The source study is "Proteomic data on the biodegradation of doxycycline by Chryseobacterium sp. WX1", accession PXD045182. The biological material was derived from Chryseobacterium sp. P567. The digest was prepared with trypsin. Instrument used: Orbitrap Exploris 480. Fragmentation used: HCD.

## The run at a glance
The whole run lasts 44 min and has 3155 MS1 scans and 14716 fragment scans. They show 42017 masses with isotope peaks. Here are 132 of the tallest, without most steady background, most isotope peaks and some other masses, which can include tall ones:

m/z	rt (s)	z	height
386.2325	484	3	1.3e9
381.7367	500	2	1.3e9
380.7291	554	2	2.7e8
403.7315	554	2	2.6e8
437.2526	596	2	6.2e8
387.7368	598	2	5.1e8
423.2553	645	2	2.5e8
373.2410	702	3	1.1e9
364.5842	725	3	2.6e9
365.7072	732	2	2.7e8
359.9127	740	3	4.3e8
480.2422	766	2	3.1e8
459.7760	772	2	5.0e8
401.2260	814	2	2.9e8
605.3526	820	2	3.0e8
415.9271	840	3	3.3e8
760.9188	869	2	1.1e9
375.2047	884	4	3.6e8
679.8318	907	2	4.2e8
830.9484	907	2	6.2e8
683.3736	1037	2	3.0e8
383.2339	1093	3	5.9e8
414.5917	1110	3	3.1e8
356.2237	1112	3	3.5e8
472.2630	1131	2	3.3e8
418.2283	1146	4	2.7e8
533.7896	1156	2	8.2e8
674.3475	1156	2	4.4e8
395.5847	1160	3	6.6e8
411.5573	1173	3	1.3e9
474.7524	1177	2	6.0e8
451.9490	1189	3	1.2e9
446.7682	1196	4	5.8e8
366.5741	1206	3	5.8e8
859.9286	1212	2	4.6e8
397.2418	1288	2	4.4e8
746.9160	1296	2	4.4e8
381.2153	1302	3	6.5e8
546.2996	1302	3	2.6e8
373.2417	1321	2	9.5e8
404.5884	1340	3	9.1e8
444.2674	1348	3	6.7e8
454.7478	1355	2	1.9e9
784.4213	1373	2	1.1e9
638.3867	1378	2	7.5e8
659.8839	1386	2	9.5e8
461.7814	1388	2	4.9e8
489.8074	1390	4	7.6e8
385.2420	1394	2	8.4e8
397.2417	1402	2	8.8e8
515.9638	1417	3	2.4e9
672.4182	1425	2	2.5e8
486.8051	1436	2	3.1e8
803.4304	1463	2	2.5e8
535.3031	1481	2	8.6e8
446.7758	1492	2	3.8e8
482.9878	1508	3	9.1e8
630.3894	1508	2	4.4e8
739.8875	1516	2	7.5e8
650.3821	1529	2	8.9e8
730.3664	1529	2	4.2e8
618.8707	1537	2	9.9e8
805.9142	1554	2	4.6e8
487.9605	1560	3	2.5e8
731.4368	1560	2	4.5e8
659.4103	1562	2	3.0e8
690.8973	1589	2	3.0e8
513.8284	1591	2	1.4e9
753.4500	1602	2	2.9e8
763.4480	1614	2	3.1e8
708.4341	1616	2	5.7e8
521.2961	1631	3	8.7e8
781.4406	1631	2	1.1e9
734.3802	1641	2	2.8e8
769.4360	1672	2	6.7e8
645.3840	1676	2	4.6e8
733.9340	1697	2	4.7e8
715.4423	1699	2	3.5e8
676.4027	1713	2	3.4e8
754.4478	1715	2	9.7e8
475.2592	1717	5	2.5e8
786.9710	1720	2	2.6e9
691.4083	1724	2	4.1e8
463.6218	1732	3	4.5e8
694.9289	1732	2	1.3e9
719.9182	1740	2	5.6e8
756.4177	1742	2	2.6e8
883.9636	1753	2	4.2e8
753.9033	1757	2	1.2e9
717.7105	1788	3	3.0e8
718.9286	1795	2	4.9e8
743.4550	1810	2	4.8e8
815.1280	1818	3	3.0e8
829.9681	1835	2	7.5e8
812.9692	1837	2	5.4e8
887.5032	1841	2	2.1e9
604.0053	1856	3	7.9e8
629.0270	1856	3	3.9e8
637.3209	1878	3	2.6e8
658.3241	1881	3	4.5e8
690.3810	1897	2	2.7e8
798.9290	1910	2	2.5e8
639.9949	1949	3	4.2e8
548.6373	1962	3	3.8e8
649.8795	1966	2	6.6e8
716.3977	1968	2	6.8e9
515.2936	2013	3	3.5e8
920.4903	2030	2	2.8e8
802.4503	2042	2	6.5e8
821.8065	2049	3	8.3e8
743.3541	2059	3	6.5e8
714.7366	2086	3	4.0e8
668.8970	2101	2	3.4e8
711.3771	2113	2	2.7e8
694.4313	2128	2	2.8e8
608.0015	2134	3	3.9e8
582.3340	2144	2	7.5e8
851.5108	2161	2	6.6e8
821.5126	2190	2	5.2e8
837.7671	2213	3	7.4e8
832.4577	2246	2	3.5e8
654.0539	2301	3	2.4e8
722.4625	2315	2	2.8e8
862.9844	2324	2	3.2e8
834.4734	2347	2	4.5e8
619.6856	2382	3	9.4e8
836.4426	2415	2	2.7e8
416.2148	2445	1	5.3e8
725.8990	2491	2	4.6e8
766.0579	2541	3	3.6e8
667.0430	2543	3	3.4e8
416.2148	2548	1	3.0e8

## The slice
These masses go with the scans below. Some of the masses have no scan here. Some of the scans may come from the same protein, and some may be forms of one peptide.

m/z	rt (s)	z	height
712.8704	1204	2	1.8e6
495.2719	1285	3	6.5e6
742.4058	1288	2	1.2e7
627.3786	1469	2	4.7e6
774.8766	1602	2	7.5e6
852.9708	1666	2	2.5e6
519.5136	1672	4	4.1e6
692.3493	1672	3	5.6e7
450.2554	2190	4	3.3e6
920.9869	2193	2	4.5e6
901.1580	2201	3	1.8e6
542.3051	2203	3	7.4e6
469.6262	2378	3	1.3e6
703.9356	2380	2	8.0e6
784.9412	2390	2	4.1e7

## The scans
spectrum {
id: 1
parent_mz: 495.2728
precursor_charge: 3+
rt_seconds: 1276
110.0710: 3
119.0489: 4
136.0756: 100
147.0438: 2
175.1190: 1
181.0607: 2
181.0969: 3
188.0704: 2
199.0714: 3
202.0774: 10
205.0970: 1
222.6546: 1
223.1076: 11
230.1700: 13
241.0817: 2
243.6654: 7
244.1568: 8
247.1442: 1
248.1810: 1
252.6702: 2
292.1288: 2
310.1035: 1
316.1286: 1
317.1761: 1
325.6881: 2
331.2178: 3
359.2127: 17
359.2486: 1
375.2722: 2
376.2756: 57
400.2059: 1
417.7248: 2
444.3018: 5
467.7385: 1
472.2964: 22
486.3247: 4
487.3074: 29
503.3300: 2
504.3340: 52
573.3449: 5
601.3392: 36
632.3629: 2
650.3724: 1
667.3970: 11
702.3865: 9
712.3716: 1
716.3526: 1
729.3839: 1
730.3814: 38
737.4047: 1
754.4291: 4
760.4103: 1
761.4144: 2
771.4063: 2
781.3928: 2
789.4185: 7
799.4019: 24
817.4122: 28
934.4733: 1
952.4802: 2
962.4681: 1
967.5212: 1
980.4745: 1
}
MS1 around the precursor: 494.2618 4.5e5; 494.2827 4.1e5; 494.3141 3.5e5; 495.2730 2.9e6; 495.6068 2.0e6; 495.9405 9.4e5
Best hit: [+229.1629]-EIEESYQK[+229.1629] (99%)
From: SMC family ATPase (EU348_13925, A0A411DPD4, Chryseobacterium indologenes)
Fragment ions: imm Y (136.0756), whole tag (230.1700), y2-NH3++ (244.1568), y2++ (252.6702), int(YQ) (292.1288), y3-NH3++ (325.6881), a1+ (331.2178), b1+ (359.2127), y1-NH3+ (359.2486), y1+ (376.2756), a2+ (444.3018), b2+ (472.2964), y2-H2O+ (486.3247), y2-NH3+ (487.3074), y2+ (504.3340), a3+ (573.3449), b3+ (601.3392), y3-NH3+ (650.3724), y3+ (667.3970), a4+ (702.3865), b4-H2O+ (712.3716), b4+ (730.3814), y4-NH3+ (737.4047), y4+ (754.4291), a5+ (789.4185), b5-H2O+ (799.4019), b5+ (817.4122), a6+ (952.4802), b6-H2O+ (962.4681), b6+ (980.4745)

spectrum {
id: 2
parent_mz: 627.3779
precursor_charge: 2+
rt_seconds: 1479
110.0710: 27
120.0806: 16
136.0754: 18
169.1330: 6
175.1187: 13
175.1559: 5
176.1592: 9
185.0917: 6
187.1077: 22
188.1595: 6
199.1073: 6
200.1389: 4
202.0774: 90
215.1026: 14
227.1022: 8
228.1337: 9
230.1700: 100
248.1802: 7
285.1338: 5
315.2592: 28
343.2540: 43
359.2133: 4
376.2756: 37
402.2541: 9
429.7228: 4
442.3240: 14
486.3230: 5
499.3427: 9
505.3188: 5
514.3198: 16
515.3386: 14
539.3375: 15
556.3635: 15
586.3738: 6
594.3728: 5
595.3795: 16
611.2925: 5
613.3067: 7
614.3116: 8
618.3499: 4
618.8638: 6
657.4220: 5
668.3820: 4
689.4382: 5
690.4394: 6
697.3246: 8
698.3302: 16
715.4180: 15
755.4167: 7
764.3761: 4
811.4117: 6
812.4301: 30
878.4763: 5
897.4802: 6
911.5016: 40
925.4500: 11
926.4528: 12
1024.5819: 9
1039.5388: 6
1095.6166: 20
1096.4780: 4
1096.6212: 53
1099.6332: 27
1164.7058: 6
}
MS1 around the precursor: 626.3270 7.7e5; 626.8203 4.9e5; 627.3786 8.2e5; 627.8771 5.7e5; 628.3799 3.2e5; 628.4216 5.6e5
Best hit: [+229.1629]-IVGSEYK[+229.1629] (99%)
From: Cyanophycinase (EU348_15955, A0A411DQF2, Chryseobacterium indologenes)
Fragment ions: imm Y (136.0754), whole tag (230.1700), a1+ (315.2592), b1+ (343.2540), y1+ (376.2756), b2+ (442.3240), b3+ (499.3427), y2+ (539.3375), b4+ (586.3738), precursor-NH3++ (618.8638), y3+ (668.3820), b5+ (715.4180), y4+ (755.4167), y5+ (812.4301), b6+ (878.4763), y6+ (911.5016)

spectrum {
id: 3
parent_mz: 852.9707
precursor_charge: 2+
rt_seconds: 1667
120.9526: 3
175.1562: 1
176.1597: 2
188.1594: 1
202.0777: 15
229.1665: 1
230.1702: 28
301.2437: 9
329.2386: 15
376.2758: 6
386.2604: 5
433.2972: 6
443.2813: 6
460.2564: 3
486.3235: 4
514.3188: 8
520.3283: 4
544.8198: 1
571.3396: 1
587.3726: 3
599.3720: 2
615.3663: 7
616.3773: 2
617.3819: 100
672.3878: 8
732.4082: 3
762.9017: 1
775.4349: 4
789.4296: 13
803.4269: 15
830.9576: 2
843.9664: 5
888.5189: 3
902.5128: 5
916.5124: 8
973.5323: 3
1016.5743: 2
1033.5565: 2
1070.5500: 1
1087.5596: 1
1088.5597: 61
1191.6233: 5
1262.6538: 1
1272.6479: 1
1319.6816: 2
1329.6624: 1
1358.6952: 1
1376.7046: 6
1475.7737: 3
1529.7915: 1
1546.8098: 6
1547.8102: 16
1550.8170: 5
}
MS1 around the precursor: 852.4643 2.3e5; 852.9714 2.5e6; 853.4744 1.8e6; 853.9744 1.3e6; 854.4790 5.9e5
Best hit: [+229.1629]-VGGATGMIGDPSGK[+229.1629] (99%)
From: Tyrosine--tRNA ligase (tyrS, A0A411DQX1, Chryseobacterium indologenes)
Fragment ions: whole tag (230.1702), a1+ (301.2437), b1+ (329.2386), y1+ (376.2758), b2+ (386.2604), y2+ (433.2972), b3+ (443.2813), a4+ (486.3235), b4+ (514.3188), y3+ (520.3283), a5+ (587.3726), y4-H2O+ (599.3720), b5+ (615.3663), y4+ (617.3819), b6+ (672.3878), y5+ (732.4082), a7+ (775.4349), y6+ (789.4296), b7+ (803.4269), precursor-H2O++ (843.9664), a8+ (888.5189), y7+ (902.5128), b8+ (916.5124), b9+ (973.5323), y8+ (1033.5565), b10-H2O+ (1070.5500), b10+ (1088.5597), y10+ (1191.6233), y11+ (1262.6538), b12+ (1272.6479), y12+ (1319.6816), b13+ (1329.6624), y13-H2O+ (1358.6952), y13+ (1376.7046)

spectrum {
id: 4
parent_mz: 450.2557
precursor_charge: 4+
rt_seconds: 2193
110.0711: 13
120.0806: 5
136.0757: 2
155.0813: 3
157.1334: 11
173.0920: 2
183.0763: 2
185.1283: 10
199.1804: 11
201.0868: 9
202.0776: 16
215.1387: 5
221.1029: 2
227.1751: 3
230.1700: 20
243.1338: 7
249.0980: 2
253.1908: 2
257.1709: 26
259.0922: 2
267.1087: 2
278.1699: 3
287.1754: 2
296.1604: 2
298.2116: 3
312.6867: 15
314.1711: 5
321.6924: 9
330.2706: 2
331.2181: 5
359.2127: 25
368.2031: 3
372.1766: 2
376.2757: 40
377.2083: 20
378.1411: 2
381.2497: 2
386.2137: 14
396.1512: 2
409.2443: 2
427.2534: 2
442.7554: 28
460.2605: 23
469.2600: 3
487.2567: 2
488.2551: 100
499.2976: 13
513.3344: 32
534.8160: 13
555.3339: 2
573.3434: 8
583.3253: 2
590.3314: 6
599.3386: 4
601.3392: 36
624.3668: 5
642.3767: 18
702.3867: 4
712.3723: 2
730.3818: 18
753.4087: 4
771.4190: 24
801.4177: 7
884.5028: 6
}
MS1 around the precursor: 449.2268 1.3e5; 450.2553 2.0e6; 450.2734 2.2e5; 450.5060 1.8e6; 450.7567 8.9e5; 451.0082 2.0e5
Best hit: [+229.1629]-EEIEALIEEHK[+229.1629] (99%)
From: Tyrosine--tRNA ligase (tyrS, A0A411DQX1, Chryseobacterium indologenes)
Fragment ions: imm H (110.0711), int(AL-CO) (157.1334), int(EA-CO) (173.0920), int(EA-H2O) (183.0763), int(AL) (185.1283), int(LI-CO) (199.1804), int(EA) (201.0868), int(EI-CO) (215.1387), int(LI) (227.1751), whole tag (230.1700), int(EI) (243.1338), int(EH-H2O) (249.0980), y2++ (257.1709), int(EE) (259.0922), int(EH) (267.1087), int(IEA-H2O) (296.1604), int(ALI) (298.2116), y3-H2O++ (312.6867), int(IEA) (314.1711), y3++ (321.6924), a1+ (331.2181), b1+ (359.2127), int(EIE) (372.1766), y1+ (376.2757), y4-H2O++ (377.2083), int(EEH-H2O) (378.1411), y4++ (386.2137), int(EEH) (396.1512), int(IEAL) (427.2534), y5++ (442.7554), a2+ (460.2605), b2+ (488.2551), y6++ (499.2976), y2+ (513.3344), y7++ (534.8160), a3+ (573.3434), b3-H2O+ (583.3253), y8-H2O++ (590.3314), y8++ (599.3386), b3+ (601.3392), y3-H2O+ (624.3668), y3+ (642.3767), a4+ (702.3867), b4-H2O+ (712.3723), b4+ (730.3818), y4-H2O+ (753.4087), y4+ (771.4190), b5+ (801.4177), y5+ (884.5028)

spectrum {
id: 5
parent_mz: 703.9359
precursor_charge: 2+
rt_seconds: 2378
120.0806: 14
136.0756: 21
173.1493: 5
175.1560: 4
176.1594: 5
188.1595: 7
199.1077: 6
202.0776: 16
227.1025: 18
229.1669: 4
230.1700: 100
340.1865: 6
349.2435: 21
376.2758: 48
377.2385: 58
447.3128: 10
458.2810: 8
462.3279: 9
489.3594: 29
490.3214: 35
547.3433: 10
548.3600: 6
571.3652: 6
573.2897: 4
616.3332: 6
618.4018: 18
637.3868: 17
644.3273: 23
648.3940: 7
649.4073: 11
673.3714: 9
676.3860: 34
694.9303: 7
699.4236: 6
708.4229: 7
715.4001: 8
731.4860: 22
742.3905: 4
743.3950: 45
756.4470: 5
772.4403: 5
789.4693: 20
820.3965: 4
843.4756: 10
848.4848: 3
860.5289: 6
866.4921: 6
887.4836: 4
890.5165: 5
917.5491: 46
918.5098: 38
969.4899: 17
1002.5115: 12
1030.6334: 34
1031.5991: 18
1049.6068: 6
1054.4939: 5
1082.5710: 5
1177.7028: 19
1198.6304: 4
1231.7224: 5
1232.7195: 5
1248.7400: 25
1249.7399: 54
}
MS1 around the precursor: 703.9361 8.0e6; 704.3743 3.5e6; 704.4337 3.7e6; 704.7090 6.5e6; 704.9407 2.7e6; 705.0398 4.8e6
Best hit: [+229.1629]-FIGELELK[+229.1629] (98%)
From: SMC family ATPase (EU348_13925, A0A411DPD4, Chryseobacterium indologenes)
Fragment ions: imm F (120.0806), whole tag (230.1700), a1+ (349.2435), y1+ (376.2758), b1+ (377.2385), a2+ (462.3279), y2+ (489.3594), b2+ (490.3214), b3+ (547.3433), y3+ (618.4018), a4+ (648.3940), b4+ (676.3860), precursor-H2O++ (694.9303), y4+ (731.4860), b5+ (789.4693), y5+ (860.5289), a6+ (890.5165), y6+ (917.5491), b6+ (918.5098), y7+ (1030.6334), b7+ (1031.5991)

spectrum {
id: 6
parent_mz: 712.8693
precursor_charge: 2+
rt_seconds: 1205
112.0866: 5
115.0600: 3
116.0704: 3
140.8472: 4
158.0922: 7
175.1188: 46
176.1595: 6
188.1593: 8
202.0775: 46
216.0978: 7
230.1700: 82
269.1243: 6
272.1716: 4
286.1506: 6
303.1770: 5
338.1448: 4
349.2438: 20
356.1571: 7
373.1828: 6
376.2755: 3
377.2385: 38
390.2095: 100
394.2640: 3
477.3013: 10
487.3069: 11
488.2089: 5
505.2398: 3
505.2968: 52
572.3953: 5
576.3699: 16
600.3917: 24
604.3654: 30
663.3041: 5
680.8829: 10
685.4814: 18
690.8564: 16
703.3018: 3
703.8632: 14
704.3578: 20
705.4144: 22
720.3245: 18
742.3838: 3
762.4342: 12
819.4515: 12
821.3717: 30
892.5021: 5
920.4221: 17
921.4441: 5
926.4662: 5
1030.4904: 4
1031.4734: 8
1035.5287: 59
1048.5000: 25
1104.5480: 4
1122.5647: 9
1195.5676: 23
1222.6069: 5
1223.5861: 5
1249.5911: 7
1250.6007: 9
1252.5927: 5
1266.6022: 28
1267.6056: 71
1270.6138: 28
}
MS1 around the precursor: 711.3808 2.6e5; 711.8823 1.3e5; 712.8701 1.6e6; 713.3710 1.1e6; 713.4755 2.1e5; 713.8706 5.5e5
Best hit: [+229.1629]-FQVTGGTDSQR (99%)
From: a variant or close relative of Glycoside hydrolase family 92 protein (EU348_17825, A0A411DRH7, Chryseobacterium indologenes)
Fragment ions: imm R-NH3 (112.0866), y1-NH3+ (158.0922), y1+ (175.1188), int(SQ) (216.0978), whole tag (230.1700), y2-NH3+ (286.1506), y2+ (303.1770), a1+ (349.2438), y3-NH3+ (373.1828), b1+ (377.2385), y3+ (390.2095), a2+ (477.3013), y4-NH3+ (488.2089), y4+ (505.2398), b2+ (505.2968), a3+ (576.3699), b3+ (604.3654), y6+ (663.3041), y7-NH3+ (703.3018), precursor-H2O++ (703.8632), precursor-NH3++ (704.3578), b4+ (705.4144), y7+ (720.3245), b5+ (762.4342), b6+ (819.4515), y8+ (821.3717), y10-H2O+ (1030.4904), y10-NH3+ (1031.4734), b8+ (1035.5287), y10+ (1048.5000), b9-H2O+ (1104.5480), b9+ (1122.5647)

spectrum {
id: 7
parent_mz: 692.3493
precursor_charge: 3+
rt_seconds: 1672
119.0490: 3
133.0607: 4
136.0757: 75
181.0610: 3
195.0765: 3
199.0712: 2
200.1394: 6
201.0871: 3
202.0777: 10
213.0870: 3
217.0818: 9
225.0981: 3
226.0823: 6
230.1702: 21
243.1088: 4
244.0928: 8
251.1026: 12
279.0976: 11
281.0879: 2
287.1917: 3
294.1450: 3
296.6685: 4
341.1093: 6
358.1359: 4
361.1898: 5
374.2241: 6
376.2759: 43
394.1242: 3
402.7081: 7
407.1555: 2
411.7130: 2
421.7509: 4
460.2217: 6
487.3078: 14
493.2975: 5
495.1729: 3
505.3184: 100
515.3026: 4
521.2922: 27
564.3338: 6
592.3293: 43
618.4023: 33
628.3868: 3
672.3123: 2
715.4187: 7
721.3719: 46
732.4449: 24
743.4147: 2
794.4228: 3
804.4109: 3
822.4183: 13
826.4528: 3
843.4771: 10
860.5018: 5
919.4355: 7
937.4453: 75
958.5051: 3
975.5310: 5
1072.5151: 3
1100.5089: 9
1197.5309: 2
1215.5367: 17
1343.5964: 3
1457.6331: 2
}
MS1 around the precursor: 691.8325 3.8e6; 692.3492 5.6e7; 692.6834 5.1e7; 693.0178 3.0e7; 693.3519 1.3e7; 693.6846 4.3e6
Best hit: [+229.1629]-GSFAETDYDQNIEK[+229.1629] (99%)
From: Cyanophycinase (EU348_15955, A0A411DQF2, Chryseobacterium indologenes)
Fragment ions: imm Y (136.0757), int(TD-H2O) (199.0712), int(AE) (201.0871), int(TD) (217.0818), whole tag (230.1702), int(QN) (243.1088), int(DQ) (244.0928), int(DY-CO) (251.1026), int(DY) (279.0976), b1+ (287.1917), int(DQN) (358.1359), b2+ (374.2241), y1+ (376.2759), int(DYD) (394.1242), int(YDQ) (407.1555), y5-H2O++ (421.7509), y2-H2O+ (487.3078), a3+ (493.2975), int(TDYD) (495.1729), y2+ (505.3184), b3+ (521.2922), a4+ (564.3338), b4+ (592.3293), y3+ (618.4023), y4-NH3+ (715.4187), b5+ (721.3719), y4+ (732.4449), a6+ (794.4228), b6-H2O+ (804.4109), b6+ (822.4183), y5-NH3+ (843.4771), y5+ (860.5018), b7-H2O+ (919.4355), b7+ (937.4453), y6-NH3+ (958.5051), y6+ (975.5310), a8+ (1072.5151), b8+ (1100.5089), b9-H2O+ (1197.5309), b9+ (1215.5367), b10+ (1343.5964), b11+ (1457.6331)

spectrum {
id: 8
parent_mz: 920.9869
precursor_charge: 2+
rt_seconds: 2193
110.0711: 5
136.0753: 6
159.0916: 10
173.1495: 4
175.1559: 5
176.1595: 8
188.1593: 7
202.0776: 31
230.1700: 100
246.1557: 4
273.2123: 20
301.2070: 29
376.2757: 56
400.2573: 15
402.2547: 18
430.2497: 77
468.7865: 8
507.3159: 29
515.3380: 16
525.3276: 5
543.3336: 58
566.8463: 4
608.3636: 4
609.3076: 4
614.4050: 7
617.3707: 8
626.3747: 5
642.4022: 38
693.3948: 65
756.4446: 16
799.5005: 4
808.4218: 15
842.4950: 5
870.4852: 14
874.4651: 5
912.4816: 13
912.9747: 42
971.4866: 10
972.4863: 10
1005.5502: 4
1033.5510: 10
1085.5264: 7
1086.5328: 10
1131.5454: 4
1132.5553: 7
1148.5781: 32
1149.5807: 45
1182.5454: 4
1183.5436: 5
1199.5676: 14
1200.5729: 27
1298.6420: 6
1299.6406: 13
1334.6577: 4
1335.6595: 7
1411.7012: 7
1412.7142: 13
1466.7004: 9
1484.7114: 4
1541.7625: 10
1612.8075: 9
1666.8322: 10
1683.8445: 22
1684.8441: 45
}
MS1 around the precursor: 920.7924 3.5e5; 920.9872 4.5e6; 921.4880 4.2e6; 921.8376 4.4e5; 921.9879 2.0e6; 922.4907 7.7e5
Best hit: [+229.1629]-AELVNNYDWMK[+229.1629] (99%)
From: Tyrosine--tRNA ligase (tyrS, A0A411DQX1, Chryseobacterium indologenes)
Fragment ions: imm Y (136.0753), imm W (159.0916), whole tag (230.1700), a1+ (273.2123), b1+ (301.2070), y1+ (376.2757), a2+ (402.2547), b2+ (430.2497), y2+ (507.3159), a3+ (515.3380), b3-H2O+ (525.3276), b3+ (543.3336), a4+ (614.4050), b4+ (642.4022), y3+ (693.3948), b5+ (756.4446), y4+ (808.4218), a6+ (842.4950), b6+ (870.4852), precursor-NH3++ (912.4816), y5+ (971.4866), y5+ iso1 (972.4863), a7+ (1005.5502), b7+ (1033.5510), y6+ (1085.5264), b8-NH3+ (1131.5454), b8+ (1148.5781), b8+ iso1 (1149.5807), y7-NH3+ (1182.5454), y7-NH3+ iso1 (1183.5436), y7+ (1199.5676), y8+ (1298.6420), b9+ (1334.6577)

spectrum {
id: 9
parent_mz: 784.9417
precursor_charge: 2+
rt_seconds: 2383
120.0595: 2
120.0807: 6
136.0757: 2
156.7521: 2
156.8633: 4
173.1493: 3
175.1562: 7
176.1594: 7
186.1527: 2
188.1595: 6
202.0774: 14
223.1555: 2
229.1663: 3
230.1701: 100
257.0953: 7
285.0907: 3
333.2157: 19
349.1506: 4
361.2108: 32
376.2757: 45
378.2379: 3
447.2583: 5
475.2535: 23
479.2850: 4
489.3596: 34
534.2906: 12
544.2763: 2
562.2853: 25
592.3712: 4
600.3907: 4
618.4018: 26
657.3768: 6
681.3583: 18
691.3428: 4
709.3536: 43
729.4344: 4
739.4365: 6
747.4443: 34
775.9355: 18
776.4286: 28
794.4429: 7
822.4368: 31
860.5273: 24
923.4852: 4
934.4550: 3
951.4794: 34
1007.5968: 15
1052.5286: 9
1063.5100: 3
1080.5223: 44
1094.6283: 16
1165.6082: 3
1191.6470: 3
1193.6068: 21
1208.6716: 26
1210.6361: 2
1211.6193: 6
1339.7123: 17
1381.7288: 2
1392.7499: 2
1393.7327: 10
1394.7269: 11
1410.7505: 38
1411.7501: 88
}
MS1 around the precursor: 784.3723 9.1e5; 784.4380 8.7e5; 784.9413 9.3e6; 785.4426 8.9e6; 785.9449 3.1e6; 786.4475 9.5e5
Best hit: [+229.1629]-MNSFIEELK[+229.1629] (99%)
From: Tyrosine--tRNA ligase (tyrS, A0A411DQX1, Chryseobacterium indologenes)
Fragment ions: imm F (120.0807), whole tag (230.1701), a1+ (333.2157), int(NSF) (349.1506), b1+ (361.2108), y1+ (376.2757), a2+ (447.2583), b2+ (475.2535), y2+ (489.3596), a3+ (534.2906), b3-H2O+ (544.2763), b3+ (562.2853), y3-H2O+ (600.3907), y3+ (618.4018), a4+ (681.3583), b4-H2O+ (691.3428), b4+ (709.3536), y4-H2O+ (729.4344), y4+ (747.4443), precursor-H2O++ (775.9355), precursor-NH3++ (776.4286), a5+ (794.4429), b5+ (822.4368), y5+ (860.5273), a6+ (923.4852), b6-NH3+ (934.4550), b6+ (951.4794), y6+ (1007.5968), a7+ (1052.5286), b7+ (1080.5223), y7+ (1094.6283), a8+ (1165.6082), y8-NH3+ (1191.6470), b8+ (1193.6068), y8+ (1208.6716)

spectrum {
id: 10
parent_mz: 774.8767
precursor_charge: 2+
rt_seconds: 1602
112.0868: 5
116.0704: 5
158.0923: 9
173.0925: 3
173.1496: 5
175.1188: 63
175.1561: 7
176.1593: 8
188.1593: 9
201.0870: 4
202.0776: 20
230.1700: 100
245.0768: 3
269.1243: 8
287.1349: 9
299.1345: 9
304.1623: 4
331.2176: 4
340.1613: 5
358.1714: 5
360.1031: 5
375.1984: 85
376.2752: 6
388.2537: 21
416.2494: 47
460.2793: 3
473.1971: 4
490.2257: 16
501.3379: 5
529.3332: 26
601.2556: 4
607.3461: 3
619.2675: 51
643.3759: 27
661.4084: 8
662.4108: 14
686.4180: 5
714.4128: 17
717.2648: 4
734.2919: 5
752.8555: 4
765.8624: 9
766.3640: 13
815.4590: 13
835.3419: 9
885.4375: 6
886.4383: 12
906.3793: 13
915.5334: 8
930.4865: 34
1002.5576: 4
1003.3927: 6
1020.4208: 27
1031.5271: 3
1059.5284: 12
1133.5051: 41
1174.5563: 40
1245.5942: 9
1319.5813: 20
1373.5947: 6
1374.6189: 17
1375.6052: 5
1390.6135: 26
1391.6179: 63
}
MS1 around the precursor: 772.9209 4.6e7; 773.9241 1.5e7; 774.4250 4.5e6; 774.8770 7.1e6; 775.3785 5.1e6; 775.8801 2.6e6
Best hit: [+229.1629]-WLNATDEDAER (99%)
From: Tyrosine--tRNA ligase (tyrS, A0A411DQX1, Chryseobacterium indologenes)
Fragment ions: imm R-NH3 (112.0868), y1-NH3+ (158.0923), int(AT) (173.0925), y1+ (175.1188), int(AE) (201.0870), whole tag (230.1700), int(DE) (245.0768), y2-NH3+ (287.1349), y2+ (304.1623), y3-NH3+ (358.1714), int(DED) (360.1031), y3+ (375.1984), a1+ (388.2537), b1+ (416.2494), y4-NH3+ (473.1971), y4+ (490.2257), a2+ (501.3379), b2+ (529.3332), y5-H2O+ (601.2556), y5+ (619.2675), b3+ (643.3759), a4+ (686.4180), b4+ (714.4128), y6-NH3+ (717.2648), y6+ (734.2919), precursor-NH3++ (766.3640), b5+ (815.4590), y7+ (835.3419), y8+ (906.3793), b6+ (930.4865), y9-NH3+ (1003.3927), y9+ (1020.4208), b7+ (1059.5284), y10+ (1133.5051), b8+ (1174.5563), b9+ (1245.5942)

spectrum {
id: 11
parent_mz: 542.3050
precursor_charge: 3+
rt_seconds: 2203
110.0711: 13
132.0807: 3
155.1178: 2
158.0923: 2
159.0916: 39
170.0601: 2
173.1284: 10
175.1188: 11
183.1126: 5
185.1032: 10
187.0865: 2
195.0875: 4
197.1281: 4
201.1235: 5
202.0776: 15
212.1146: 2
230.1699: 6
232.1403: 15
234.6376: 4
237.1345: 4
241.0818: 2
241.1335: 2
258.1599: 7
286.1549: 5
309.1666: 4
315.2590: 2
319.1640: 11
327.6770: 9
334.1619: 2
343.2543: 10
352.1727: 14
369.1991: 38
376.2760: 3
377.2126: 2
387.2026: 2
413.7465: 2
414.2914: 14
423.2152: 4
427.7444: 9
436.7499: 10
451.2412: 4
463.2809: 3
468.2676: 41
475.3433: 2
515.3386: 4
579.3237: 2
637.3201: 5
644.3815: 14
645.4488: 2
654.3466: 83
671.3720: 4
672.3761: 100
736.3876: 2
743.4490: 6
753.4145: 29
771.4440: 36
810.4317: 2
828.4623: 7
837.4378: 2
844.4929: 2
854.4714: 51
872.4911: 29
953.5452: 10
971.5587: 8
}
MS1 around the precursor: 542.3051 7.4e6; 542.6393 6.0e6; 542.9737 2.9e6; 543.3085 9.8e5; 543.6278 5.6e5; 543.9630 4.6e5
Best hit: [+229.1629]-LAEEVTVWVHGR (99%)
From: Tyrosine--tRNA ligase (tyrS, A0A411DQX1, Chryseobacterium indologenes)
Fragment ions: imm H (110.0711), y1-NH3+ (158.0923), imm W (159.0916), int(VT-CO) (173.1284), y1+ (175.1188), int(VT-H2O) (183.1126), y3++ (185.1032), int(HG) (195.0875), int(VT) (201.1235), whole tag (230.1699), y2+ (232.1403), y4++ (234.6376), int(VH) (237.1345), int(VW-CO) (258.1599), int(VW) (286.1549), a1+ (315.2590), y5-NH3++ (319.1640), y5++ (327.6770), b1+ (343.2543), y3-NH3+ (352.1727), y3+ (369.1991), y6++ (377.2126), int(TVW) (387.2026), b2+ (414.2914), int(WVH) (423.2152), y4-NH3+ (451.2412), y4+ (468.2676), a3+ (515.3386), y5-NH3+ (637.3201), a4+ (644.3815), y5+ (654.3466), b4+ (672.3761), y6-NH3+ (736.3876), a5+ (743.4490), y6+ (753.4145), b5+ (771.4440), y7-NH3+ (837.4378), a6+ (844.4929), b6+ (872.4911), b7+ (971.5587)

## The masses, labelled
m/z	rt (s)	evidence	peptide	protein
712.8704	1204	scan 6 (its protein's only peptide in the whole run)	[+229.1629]-FQVTGGTDSQR	a variant or close relative of Glycoside hydrolase family 92 protein (A0A411DRH7) (rests on one peptide)
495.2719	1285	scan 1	[+229.1629]-EIEESYQK[+229.1629]	SMC family ATPase (A0A411DPD4)
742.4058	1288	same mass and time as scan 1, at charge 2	[+229.1629]-EIEESYQK[+229.1629]	SMC family ATPase (A0A411DPD4)
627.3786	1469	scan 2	[+229.1629]-IVGSEYK[+229.1629]	Cyanophycinase (A0A411DQF2)
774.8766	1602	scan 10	[+229.1629]-WLNATDEDAER	tyrS
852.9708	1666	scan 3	[+229.1629]-VGGATGMIGDPSGK[+229.1629]	tyrS
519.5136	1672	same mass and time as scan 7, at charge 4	[+229.1629]-GSFAETDYDQNIEK[+229.1629]	Cyanophycinase (A0A411DQF2)
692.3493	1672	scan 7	[+229.1629]-GSFAETDYDQNIEK[+229.1629]	Cyanophycinase (A0A411DQF2)
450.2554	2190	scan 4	[+229.1629]-EEIEALIEEHK[+229.1629]	tyrS
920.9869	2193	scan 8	[+229.1629]-AELVNNYDWMK[+229.1629]	tyrS
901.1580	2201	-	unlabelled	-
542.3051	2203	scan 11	[+229.1629]-LAEEVTVWVHGR	tyrS
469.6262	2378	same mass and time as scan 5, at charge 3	[+229.1629]-FIGELELK[+229.1629]	SMC family ATPase (A0A411DPD4)
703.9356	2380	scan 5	[+229.1629]-FIGELELK[+229.1629]	SMC family ATPase (A0A411DPD4)
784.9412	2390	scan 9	[+229.1629]-MNSFIEELK[+229.1629]	tyrS

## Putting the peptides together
- Scans 1 and 5: 2 peptides of SMC family ATPase (EU348_13925, A0A411DPD4, Chryseobacterium indologenes). These scans cover residues 671-678 and 777-784 of its 1011 residues.
- Scans 2 and 7: 2 peptides of Cyanophycinase (EU348_15955, A0A411DQF2, Chryseobacterium indologenes). These scans cover residues 18-31 and 68-74 of its 296 residues.
- Scans 3, 4, 8, 9, 10 and 11: 6 peptides of Tyrosine--tRNA ligase (tyrS, A0A411DQX1, Chryseobacterium indologenes). These scans cover residues 1-9, 68-81, 118-128, 260-270, 281-291 and 303-314 of its 431 residues.